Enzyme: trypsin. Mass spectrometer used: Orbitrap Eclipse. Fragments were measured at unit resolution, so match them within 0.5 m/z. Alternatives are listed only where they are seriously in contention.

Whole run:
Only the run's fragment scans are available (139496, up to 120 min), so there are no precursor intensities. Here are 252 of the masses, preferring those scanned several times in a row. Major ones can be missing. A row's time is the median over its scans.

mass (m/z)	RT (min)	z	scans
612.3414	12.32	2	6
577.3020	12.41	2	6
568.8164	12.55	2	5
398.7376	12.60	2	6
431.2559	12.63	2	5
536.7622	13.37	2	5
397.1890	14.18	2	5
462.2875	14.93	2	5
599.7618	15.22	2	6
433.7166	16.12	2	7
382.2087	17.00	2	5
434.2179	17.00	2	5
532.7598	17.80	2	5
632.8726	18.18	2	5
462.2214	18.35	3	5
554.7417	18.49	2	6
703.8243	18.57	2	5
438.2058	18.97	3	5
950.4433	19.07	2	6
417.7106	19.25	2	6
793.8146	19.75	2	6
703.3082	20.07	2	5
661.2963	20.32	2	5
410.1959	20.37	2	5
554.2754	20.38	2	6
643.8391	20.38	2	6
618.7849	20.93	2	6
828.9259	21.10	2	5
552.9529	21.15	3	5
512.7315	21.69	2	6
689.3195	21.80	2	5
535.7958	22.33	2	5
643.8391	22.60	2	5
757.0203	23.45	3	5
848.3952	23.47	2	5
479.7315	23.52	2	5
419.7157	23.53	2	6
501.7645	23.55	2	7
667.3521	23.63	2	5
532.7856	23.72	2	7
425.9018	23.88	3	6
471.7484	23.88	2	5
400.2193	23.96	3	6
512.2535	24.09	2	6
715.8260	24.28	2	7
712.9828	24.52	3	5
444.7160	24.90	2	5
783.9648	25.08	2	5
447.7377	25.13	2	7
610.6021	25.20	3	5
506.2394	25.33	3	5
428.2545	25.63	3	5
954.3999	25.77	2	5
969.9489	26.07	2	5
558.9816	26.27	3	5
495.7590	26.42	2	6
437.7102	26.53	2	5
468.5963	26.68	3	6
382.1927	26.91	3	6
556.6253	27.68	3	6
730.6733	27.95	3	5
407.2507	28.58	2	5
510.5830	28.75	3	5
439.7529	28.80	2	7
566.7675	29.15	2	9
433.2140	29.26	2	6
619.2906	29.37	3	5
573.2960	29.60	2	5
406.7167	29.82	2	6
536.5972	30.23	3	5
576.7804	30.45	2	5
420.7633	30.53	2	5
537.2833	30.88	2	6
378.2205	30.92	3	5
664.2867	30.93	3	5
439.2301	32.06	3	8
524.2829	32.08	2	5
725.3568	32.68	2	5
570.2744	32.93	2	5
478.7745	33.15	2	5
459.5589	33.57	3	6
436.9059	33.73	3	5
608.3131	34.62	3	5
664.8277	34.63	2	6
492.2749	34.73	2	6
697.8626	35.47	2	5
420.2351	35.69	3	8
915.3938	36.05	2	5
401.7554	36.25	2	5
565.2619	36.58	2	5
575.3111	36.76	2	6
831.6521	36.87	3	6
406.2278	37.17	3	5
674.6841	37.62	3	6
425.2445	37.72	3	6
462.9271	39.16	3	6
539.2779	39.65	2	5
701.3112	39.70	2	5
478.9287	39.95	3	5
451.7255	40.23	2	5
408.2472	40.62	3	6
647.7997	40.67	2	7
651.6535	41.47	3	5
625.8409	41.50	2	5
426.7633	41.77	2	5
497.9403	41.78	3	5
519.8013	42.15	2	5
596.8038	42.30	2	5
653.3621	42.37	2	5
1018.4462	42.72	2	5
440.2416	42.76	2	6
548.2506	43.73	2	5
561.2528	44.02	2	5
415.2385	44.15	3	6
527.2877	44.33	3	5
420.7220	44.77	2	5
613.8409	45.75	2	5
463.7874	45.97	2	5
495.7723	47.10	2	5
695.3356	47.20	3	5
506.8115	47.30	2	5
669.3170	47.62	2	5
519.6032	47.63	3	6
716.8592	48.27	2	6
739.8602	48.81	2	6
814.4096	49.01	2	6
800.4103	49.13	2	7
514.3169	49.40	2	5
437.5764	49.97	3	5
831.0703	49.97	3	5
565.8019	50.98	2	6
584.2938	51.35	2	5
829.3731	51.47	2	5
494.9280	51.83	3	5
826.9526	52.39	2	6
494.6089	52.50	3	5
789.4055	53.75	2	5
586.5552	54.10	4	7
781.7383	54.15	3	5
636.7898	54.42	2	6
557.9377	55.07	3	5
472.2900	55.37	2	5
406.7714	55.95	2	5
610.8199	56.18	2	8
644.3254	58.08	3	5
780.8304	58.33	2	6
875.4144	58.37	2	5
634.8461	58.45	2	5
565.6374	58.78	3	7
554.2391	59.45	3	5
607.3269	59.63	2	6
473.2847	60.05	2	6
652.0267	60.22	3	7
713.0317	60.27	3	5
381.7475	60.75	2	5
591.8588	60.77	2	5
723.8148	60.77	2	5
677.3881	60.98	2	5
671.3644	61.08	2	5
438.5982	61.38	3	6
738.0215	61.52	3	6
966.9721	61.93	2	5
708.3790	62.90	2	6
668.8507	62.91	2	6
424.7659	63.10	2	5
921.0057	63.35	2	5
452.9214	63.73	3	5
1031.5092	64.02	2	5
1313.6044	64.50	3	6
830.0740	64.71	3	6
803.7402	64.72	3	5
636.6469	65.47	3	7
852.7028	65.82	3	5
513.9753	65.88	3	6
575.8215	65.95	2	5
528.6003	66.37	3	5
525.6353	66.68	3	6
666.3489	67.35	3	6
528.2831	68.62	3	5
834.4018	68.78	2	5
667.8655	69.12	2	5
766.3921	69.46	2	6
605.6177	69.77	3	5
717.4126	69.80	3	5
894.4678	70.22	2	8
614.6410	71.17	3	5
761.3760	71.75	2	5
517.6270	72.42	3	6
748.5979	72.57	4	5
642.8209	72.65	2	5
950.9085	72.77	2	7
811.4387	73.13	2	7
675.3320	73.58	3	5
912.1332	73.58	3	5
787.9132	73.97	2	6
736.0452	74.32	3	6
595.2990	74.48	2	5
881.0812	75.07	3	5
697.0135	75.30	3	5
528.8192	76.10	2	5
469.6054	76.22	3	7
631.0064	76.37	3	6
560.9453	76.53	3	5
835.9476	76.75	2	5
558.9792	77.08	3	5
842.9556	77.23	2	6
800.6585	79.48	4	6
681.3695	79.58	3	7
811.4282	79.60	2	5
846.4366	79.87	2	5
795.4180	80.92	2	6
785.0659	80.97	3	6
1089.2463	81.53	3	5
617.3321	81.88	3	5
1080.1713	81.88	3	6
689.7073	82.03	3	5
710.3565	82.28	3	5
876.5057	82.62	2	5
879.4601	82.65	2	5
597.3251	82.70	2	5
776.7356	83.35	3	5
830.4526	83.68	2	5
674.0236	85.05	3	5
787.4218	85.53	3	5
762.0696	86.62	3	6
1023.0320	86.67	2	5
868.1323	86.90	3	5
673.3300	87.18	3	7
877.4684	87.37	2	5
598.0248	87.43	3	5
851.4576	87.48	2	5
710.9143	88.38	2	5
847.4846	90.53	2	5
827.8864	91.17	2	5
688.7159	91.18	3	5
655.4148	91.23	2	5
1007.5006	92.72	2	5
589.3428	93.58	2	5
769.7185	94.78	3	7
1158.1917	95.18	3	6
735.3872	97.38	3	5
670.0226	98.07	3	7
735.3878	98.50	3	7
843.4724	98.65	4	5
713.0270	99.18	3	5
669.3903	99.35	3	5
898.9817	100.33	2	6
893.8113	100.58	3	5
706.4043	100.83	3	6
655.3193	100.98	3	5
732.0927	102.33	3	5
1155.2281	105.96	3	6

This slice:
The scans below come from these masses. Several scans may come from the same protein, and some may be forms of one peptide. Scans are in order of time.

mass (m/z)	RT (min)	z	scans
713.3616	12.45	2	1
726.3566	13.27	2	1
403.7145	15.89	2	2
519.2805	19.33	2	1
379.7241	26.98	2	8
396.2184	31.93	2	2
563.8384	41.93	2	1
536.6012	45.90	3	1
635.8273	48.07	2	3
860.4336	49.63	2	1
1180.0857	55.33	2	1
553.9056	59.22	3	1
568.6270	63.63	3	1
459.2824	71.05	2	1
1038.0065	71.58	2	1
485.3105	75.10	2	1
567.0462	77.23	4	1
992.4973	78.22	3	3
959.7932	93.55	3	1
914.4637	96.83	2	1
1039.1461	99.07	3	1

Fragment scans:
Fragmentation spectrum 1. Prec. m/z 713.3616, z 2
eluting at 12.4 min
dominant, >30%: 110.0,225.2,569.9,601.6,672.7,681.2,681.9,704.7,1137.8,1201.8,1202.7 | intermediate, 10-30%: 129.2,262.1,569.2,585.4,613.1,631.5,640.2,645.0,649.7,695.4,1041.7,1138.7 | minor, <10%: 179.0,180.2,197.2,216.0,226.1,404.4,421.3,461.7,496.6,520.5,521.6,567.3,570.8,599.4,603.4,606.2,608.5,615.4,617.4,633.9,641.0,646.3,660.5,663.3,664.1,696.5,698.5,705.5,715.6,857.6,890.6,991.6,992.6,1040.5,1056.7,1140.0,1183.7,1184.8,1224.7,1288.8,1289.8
Best hit: HSPLTQM(ox)GPAKDK
Confidence: very strong
Next best: n/a
Peak labels: 129.2 (y1-H2O); 197.2 (a2); 225.2 (b2); 262.1 (y2); 601.6 (y11^2+); 615.4 (y6); 631.5 (b12-H2O^2+); 640.2 (b12^2+); 645.0 (y12^2+); 704.7 (precursor-H2O^2+); 890.6 (y8); 991.6 (y9); 992.6 (y9 iso1); 1183.7 (y11-H2O); 1201.8 (y11); 1202.7 (y11 iso1); 1288.8 (y12)

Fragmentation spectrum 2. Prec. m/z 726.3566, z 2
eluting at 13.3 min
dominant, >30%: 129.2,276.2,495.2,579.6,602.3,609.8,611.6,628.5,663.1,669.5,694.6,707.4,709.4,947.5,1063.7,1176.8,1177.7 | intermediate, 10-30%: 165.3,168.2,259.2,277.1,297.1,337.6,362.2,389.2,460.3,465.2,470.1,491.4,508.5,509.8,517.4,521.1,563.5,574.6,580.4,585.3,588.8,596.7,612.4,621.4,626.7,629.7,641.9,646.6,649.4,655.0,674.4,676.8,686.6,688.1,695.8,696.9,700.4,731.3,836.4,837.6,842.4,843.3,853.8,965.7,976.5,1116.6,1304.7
Best hit: M(ox)QLVQESEEKKS
Confidence: very strong
Next best: n/a
Peak labels: 259.2 (b2-NH3); 276.2 (b2); 362.2 (y3); 389.2 (b3); 460.3 (a4); 470.1 (b4-H2O); 491.4 (y4); 588.8 (y10^2+); 609.8 (b10^2+); 707.4 (y6); 836.4 (y7); 1063.7 (y9); 1176.8 (y10); 1304.7 (y11)

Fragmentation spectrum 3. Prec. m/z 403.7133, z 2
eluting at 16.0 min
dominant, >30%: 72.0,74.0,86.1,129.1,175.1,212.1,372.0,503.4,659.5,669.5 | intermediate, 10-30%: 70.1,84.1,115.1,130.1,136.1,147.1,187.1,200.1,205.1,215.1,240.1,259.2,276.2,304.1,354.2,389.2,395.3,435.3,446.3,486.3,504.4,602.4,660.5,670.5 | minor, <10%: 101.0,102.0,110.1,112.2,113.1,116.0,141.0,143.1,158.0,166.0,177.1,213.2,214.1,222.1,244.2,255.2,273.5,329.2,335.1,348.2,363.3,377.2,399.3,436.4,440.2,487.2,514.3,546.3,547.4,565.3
Best hit: M(ox)GVNLTR
Confidence: strong
Next best: n/a
Peak labels: 72.0 (imm(V)); 86.1 (imm(L/I)); 175.1 (y1); 177.1 (a2); 187.1 (b2-H2O); 205.1 (b2); 259.2 (y2-NH3); 276.2 (y2 or a3); 304.1 (b3); 389.2 (y3); 486.3 (y4-NH3); 487.2 (y4-NH3 iso1); 503.4 (y4); 504.4 (y4 iso1); 602.4 (y5); 659.5 (y6); 660.5 (y6 iso1)

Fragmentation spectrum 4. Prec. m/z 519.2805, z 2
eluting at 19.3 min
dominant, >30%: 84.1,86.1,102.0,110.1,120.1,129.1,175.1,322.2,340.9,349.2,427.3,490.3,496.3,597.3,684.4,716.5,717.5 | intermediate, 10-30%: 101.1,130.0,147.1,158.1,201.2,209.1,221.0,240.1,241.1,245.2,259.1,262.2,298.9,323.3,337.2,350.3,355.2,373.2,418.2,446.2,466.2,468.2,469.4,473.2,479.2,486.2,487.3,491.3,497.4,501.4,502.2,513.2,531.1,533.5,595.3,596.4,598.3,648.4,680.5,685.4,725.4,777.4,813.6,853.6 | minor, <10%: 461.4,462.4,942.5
Best hit: IAHPEPAFR
Confidence: strong
Next best: n/a
Peak labels: 110.1 (imm(H)); 120.1 (imm(F)); 158.1 (y1-NH3); 175.1 (y1); 322.2 (y2 or b3); 427.3 (y7^2+); 490.3 (y4); 491.3 (y4 iso1); 716.5 (y6); 717.5 (y6 iso1); 853.6 (y7)

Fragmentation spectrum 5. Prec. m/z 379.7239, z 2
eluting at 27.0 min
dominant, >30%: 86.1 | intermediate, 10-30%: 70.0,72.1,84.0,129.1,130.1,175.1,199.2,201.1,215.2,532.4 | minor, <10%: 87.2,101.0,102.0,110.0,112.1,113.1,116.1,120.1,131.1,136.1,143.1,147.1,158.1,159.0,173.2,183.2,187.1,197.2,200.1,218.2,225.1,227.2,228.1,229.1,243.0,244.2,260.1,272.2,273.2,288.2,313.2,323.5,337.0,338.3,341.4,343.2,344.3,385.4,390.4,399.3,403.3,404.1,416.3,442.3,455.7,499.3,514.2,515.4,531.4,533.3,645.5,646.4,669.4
Best hit: AGDVGVLK
Confidence: moderate
Next best: n/a
Peak labels: 72.1 (imm(V)); 86.1 (imm(L/I)); 101.0 (a2); 129.1 (b2); 147.1 (y1); 244.2 (b3); 260.1 (y2); 343.2 (b4); 416.3 (y4); 499.3 (b6); 515.4 (y5); 669.4 (y7-H2O)

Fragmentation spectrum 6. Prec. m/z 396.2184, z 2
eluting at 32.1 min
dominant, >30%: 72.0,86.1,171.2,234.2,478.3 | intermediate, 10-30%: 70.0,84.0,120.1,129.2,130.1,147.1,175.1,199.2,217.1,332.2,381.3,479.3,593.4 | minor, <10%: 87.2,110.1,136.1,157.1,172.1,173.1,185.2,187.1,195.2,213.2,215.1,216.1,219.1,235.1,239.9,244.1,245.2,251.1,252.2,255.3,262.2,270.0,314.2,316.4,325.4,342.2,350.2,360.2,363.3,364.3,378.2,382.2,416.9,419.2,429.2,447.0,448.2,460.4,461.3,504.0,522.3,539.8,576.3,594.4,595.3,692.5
Best hit: VVDPFSK
Confidence: strong
Next best: n/a
Peak labels: 70.0 (imm(P)); 120.1 (imm(F)); 129.2 (y1-H2O); 147.1 (y1); 171.2 (a2); 199.2 (b2); 216.1 (y2-H2O); 217.1 (y2-NH3); 234.2 (y2); 314.2 (b3); 364.3 (y3-NH3); 381.3 (y3); 382.2 (y3 iso1); 460.4 (y4-H2O); 478.3 (y4); 479.3 (y4 iso1); 576.3 (y5-NH3); 593.4 (y5); 594.4 (y5 iso1); 692.5 (y6)

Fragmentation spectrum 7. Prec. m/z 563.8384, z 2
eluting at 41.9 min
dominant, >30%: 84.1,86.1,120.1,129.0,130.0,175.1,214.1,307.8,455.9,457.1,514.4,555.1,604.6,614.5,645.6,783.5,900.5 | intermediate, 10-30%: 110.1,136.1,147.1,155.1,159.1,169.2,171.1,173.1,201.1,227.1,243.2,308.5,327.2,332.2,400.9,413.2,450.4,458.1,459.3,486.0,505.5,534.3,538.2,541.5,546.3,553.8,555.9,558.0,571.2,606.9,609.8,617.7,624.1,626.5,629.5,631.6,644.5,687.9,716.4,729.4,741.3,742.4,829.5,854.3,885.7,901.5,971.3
Best hit: VNIADLAVRR
Confidence: strong
Next best: n/a
Peak labels: 86.1 (imm(L/I)); 175.1 (y1); 214.1 (b2); 307.8 (y5^2+); 327.2 (b3); 400.9 (y7^2+); 413.2 (y3-NH3); 514.4 (y9^2+); 555.1 (precursor-H2O^2+); 614.5 (y5); 626.5 (b6); 729.4 (y6)

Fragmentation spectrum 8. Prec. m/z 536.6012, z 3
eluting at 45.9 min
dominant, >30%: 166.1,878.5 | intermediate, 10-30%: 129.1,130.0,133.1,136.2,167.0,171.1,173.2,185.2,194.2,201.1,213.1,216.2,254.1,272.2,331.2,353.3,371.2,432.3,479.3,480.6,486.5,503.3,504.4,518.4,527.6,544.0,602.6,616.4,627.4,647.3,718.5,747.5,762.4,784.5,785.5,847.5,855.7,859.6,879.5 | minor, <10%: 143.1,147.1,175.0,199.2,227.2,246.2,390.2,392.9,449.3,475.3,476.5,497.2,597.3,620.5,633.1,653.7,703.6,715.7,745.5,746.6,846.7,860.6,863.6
Best hit: QM(ox)QVLETC(cam)VATVGR
Confidence: very strong
Next best: n/a
Peak labels: 166.1 (y3^2+); 175.0 (y1); 331.2 (y3); 432.3 (y4 or y8^2+); 503.3 (y5 or b4); 616.4 (b5); 745.5 (b6); 762.4 (y7); 863.6 (y8)

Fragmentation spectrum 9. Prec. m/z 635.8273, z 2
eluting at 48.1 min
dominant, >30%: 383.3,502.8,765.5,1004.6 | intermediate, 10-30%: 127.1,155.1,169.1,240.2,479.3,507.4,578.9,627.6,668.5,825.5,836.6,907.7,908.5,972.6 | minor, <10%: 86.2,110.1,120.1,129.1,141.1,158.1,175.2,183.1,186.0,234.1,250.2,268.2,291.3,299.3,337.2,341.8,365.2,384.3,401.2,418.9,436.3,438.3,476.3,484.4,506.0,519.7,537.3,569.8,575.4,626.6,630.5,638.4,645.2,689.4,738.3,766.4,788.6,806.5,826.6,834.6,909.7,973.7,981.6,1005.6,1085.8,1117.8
Best hit: NAIM(ox)SYVLTSR
Confidence: strong
Next best: n/a
Peak labels: 86.2 (imm(L/I)); 169.1 (b2-NH3); 175.2 (y1); 186.0 (b2); 299.3 (b3); 476.3 (y4); 575.4 (y5); 578.9 (y10^2+); 825.5 (y7); 826.6 (y7 iso1); 908.5 (b8); 909.7 (b8 iso1); 972.6 (y8); 973.7 (y8 iso1); 981.6 (a9)

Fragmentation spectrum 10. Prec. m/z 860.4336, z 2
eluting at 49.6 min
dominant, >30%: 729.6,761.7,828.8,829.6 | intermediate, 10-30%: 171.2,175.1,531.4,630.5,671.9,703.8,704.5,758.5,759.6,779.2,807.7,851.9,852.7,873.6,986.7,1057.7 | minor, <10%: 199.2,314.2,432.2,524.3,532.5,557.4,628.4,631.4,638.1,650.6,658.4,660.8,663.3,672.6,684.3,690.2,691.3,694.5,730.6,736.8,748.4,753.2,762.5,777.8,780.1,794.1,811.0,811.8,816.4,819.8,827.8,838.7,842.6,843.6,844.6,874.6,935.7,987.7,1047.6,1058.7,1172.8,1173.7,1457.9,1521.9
Best hit: VVDSM(ox)DALDKVVQER
Confidence: very strong
Next best: n/a
Peak labels: 171.2 (a2); 175.1 (y1); 199.2 (b2); 314.2 (b3); 432.2 (y3); 531.4 (y4); 532.5 (y4 iso1); 630.5 (y5); 631.4 (y5 iso1); 663.3 (b6); 703.8 (y12^2+); 758.5 (y6); 759.6 (y6 iso1); 761.7 (y13^2+); 811.0 (y14^2+); 829.6 (b8-H2O); 873.6 (y7); 874.6 (y7 iso1); 986.7 (y8); 987.7 (y8 iso1); 1057.7 (y9); 1058.7 (y9 iso1); 1172.8 (y10); 1521.9 (y13)

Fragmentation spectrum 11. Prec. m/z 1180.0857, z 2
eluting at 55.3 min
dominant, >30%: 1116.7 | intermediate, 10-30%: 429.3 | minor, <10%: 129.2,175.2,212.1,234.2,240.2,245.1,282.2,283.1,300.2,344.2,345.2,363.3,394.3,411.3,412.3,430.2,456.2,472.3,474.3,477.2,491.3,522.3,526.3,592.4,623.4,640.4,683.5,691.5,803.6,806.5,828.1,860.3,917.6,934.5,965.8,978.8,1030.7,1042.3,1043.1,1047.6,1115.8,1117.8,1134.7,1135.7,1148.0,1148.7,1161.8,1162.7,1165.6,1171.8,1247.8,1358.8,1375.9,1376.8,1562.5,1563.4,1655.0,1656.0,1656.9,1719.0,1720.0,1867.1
Best hit: GNKEPNPM(ox)VQLSIQDVTQESK isolated at M+1
Confidence: very strong
Next best: n/a
Peak labels: 129.2 (y1-H2O); 234.2 (y2); 282.2 (b3-H2O); 283.1 (b3-NH3); 300.2 (b3); 345.2 (y3-H2O); 363.3 (y3); 411.3 (b4-H2O); 429.3 (b4); 430.2 (b4 iso1); 474.3 (y4-NH3); 491.3 (y4); 526.3 (b5); 592.4 (y5); 623.4 (b6-NH3); 640.4 (b6); 691.5 (y6); 806.5 (y7); 860.3 (y15^2+); 934.5 (y8); 965.8 (y17^2+); 1047.6 (y9); 1116.7 (y10-H2O); 1117.8 (y10-H2O iso1); 1134.7 (y10); 1135.7 (y10 iso1); 1247.8 (y11); 1358.8 (y12-NH3); 1375.9 (y12); 1719.0 (y15); 1720.0 (y15 iso1)

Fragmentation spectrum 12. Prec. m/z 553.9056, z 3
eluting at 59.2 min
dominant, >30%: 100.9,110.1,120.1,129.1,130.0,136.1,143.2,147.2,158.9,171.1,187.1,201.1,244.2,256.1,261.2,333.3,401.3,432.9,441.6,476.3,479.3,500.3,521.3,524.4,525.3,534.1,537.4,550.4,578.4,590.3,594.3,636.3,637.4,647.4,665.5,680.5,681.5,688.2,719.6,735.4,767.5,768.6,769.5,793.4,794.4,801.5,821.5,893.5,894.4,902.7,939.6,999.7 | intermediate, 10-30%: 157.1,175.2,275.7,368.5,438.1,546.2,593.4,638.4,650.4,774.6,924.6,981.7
Best hit: unassigned

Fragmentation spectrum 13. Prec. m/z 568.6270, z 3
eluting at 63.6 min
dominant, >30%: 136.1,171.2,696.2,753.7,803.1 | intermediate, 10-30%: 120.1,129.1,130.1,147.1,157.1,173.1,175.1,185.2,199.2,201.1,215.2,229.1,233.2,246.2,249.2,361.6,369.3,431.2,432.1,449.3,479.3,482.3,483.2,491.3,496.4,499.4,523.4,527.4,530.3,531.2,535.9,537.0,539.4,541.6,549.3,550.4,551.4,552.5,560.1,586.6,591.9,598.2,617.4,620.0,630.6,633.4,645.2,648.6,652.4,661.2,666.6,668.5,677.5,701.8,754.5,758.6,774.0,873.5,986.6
Compared with scan 10, this peptide measures about 15.99 Da lighter. Shared peaks include that scan's b2, y1, y4, y5, y6, y7 and y8. Moved by the same mass, divided by the ion's charge: that scan's y12^2+ to 696.2, y13^2+ to 753.7, y14^2+ to 803.1.
Best hit: VVDSMDALDKVVQER
Confidence: very strong
Next best: n/a
Peak labels: 157.1 (y1-H2O); 171.2 (a2); 175.1 (y1); 199.2 (b2); 531.2 (y4); 630.6 (y5); 652.4 (y11^2+); 696.2 (y12^2+); 753.7 (y13^2+); 758.6 (y6); 803.1 (y14^2+); 873.5 (y7); 986.6 (y8)

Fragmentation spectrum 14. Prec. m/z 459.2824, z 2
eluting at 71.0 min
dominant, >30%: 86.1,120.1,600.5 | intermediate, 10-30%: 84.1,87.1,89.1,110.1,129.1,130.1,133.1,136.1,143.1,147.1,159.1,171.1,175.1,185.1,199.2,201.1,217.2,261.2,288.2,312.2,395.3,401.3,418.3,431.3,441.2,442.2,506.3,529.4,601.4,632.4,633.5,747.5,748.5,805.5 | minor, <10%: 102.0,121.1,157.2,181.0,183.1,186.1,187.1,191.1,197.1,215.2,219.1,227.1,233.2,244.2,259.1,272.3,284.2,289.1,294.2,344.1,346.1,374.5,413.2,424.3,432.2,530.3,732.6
Best hit: GLFAQLIR
Confidence: strong
Next best: n/a
Peak labels: 86.1 (imm(L/I)); 120.1 (imm(F)); 143.1 (a2); 157.2 (y1-H2O); 171.1 (b2); 175.1 (y1); 288.2 (y2); 401.3 (y3); 529.4 (y4); 530.3 (y4 iso1); 600.5 (y5); 601.4 (y5 iso1); 747.5 (y6); 748.5 (y6 iso1)

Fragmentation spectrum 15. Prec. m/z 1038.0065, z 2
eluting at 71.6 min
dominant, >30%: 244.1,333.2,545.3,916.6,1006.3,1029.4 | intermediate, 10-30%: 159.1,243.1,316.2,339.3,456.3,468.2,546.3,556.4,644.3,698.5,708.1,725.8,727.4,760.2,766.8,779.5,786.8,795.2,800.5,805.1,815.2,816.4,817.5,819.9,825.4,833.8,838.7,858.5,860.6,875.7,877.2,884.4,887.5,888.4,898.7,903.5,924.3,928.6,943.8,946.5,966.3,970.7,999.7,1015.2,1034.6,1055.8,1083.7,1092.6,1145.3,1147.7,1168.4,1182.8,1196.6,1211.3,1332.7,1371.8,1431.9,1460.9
Best hit: ENLEEEAIIM(ox)KDVPDWK
Confidence: very strong
Next best: n/a
Peak labels: 159.1 (imm(W)); 244.1 (b2); 316.2 (y2-NH3); 333.2 (y2); 468.2 (b4-H2O); 545.3 (y4); 546.3 (y4 iso1); 644.3 (y5); 887.5 (y7); 916.6 (y15^2+); 1029.4 (precursor-H2O^2+); 1034.6 (y8); 1147.7 (y9); 1460.9 (y12)

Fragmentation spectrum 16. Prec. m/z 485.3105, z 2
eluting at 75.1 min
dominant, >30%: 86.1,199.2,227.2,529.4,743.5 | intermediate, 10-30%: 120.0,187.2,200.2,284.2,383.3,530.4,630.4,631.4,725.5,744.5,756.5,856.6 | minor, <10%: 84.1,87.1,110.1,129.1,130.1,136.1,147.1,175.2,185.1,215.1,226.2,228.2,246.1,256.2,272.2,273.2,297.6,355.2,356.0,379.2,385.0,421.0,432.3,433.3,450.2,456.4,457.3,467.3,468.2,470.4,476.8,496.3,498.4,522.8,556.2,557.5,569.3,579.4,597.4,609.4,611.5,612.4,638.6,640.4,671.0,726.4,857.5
Best hit: LLLTPWVK
Confidence: very strong
Next best: n/a
Peak labels: 147.1 (y1); 199.2 (a2); 227.2 (b2); 432.3 (y3); 529.4 (y4); 530.4 (y4 iso1); 612.4 (y5-H2O); 630.4 (y5); 725.5 (y6-H2O); 743.5 (y6); 744.5 (y6 iso1); 856.6 (y7); 857.5 (y7 iso1)

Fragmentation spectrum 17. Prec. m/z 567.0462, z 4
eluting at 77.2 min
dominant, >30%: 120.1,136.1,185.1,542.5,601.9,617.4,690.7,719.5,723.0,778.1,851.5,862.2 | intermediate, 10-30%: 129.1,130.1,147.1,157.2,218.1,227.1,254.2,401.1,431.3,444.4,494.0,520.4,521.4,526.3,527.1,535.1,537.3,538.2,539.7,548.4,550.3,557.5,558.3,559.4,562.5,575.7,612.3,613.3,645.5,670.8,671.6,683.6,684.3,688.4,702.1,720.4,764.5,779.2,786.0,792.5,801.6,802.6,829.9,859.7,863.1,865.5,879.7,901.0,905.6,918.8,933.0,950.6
Best hit: VPGFM(ox)YPVKEHYLEDILAK
Confidence: very strong
Next best: n/a
Peak labels: 120.1 (imm(F)); 136.1 (imm(Y)); 147.1 (y1); 218.1 (y2); 254.2 (b3); 444.4 (y4); 548.4 (b5); 559.4 (y5); 688.4 (y6); 690.7 (y17^3+); 723.0 (y18^3+); 778.1 (y13^2+); 801.6 (y7); 859.7 (y14^2+); 933.0 (y15^2+)

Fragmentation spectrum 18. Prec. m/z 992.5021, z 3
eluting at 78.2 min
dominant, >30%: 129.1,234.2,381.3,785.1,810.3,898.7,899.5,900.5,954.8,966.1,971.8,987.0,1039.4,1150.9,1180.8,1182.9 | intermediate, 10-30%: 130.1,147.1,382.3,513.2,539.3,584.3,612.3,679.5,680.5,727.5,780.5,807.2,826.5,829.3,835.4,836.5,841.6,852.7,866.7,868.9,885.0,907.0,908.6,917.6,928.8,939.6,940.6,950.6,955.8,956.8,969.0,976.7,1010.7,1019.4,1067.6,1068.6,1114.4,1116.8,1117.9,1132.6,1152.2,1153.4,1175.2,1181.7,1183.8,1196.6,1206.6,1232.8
Best hit: LM(ox)DHVGTEPSIKEDQVIQLM(ox)NAIFSK
Confidence: very strong
Next best: n/a
Peak labels: 129.1 (y1-H2O); 147.1 (y1); 234.2 (y2); 381.3 (y3); 513.2 (b4); 584.3 (a5); 612.3 (b5); 679.5 (y6); 727.5 (b13^2+); 785.1 (b14^2+); 826.5 (y7 or y14^2+); 898.7 (b16^2+); 899.5 (b8); 939.6 (y8); 954.8 (y25^3+ or b17^2+); 1039.4 (y18^2+); 1067.6 (y9); 1180.8 (y10); 1181.7 (y10 iso1); 1182.9 (y21^2+); 1196.6 (b11)

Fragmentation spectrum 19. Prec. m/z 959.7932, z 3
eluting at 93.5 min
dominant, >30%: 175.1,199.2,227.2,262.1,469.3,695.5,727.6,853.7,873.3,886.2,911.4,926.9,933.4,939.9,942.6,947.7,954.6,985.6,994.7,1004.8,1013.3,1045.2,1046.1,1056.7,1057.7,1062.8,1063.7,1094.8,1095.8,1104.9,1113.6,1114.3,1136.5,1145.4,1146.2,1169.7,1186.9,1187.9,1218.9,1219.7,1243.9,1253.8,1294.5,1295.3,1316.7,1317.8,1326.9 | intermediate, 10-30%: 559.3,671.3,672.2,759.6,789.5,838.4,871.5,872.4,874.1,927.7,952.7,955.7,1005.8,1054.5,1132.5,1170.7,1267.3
Best hit: LLTNM(ox)TVTNEYQHM(ox)LANSISDFFR
Confidence: very strong
Next best: n/a
Peak labels: 175.1 (y1); 199.2 (a2); 227.2 (b2); 469.3 (y3); 671.3 (y5); 727.6 (y12^2+); 789.5 (b7); 871.5 (y7); 872.4 (b8-H2O); 873.3 (y14^2+); 911.4 (b15^2+); 985.6 (y8); 994.7 (y16^2+); 1045.2 (y17^2+); 1056.7 (y9); 1094.8 (y18^2+); 1145.4 (y19^2+); 1169.7 (y10); 1170.7 (y10 iso1); 1218.9 (y20^2+); 1316.7 (y11); 1317.8 (y11 iso1)

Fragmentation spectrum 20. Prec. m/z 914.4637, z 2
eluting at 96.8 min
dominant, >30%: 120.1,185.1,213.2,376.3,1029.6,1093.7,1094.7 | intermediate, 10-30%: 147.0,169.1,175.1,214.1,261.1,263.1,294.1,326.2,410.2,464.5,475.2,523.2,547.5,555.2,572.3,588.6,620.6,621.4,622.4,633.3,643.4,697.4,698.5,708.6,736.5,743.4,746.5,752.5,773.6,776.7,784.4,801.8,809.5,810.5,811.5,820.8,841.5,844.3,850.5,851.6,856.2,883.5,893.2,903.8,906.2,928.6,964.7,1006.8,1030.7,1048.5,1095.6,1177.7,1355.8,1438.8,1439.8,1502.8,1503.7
Best hit: IVIFDM(ox)PWLM(ox)NAAFK
Confidence: very strong
Next best: n/a
Peak labels: 120.1 (imm(F)); 147.0 (y1); 185.1 (a2); 213.2 (b2); 294.1 (y2); 326.2 (b3); 547.5 (y9^2+); 697.4 (y6); 810.5 (y7); 1093.7 (y9); 1094.7 (y9 iso1); 1355.8 (y11); 1502.8 (y12); 1503.7 (y12 iso1)

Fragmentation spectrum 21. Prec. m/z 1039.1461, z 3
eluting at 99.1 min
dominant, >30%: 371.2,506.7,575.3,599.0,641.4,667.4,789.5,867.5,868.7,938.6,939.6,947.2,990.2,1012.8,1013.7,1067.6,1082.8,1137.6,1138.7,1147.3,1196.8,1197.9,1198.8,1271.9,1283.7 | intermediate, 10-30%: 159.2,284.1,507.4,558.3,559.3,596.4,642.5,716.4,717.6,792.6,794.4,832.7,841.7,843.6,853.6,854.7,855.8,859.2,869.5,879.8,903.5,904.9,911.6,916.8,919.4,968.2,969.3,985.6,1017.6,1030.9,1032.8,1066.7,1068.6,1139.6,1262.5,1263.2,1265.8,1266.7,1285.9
Best hit: TQC(cam)AADFPWELDPDWSPSPAQASGAAALR
Confidence: strong
Next best: n/a
Peak labels: 159.2 (imm(W)); 558.3 (y6); 599.0 (y13^2+); 716.4 (y8); 794.4 (b7); 832.7 (y17-H2O^2+); 841.7 (y17^2+); 916.8 (b15^2+); 1012.8 (y11); 1013.7 (y11 iso1); 1196.8 (y13); 1283.7 (y14)

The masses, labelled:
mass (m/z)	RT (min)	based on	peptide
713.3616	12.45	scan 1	HSPLTQM(ox)GPAKDK
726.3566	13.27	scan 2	M(ox)QLVQESEEKKS
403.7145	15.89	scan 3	M(ox)GVNLTR
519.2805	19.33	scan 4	IAHPEPAFR
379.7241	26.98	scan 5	AGDVGVLK (uncertain)
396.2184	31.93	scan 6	VVDPFSK
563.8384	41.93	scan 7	VNIADLAVRR
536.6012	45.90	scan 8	QM(ox)QVLETC(cam)VATVGR
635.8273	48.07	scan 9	NAIM(ox)SYVLTSR
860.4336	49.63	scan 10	VVDSM(ox)DALDKVVQER
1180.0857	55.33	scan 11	GNKEPNPM(ox)VQLSIQDVTQESK isolated at M+1
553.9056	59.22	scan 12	unknown
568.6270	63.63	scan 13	VVDSMDALDKVVQER
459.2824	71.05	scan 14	GLFAQLIR
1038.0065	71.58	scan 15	ENLEEEAIIM(ox)KDVPDWK
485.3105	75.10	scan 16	LLLTPWVK
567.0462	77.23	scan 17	VPGFM(ox)YPVKEHYLEDILAK
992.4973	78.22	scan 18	LM(ox)DHVGTEPSIKEDQVIQLM(ox)NAIFSK
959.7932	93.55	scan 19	LLTNM(ox)TVTNEYQHM(ox)LANSISDFFR
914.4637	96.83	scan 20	IVIFDM(ox)PWLM(ox)NAAFK
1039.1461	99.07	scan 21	TQC(cam)AADFPWELDPDWSPSPAQASGAAALR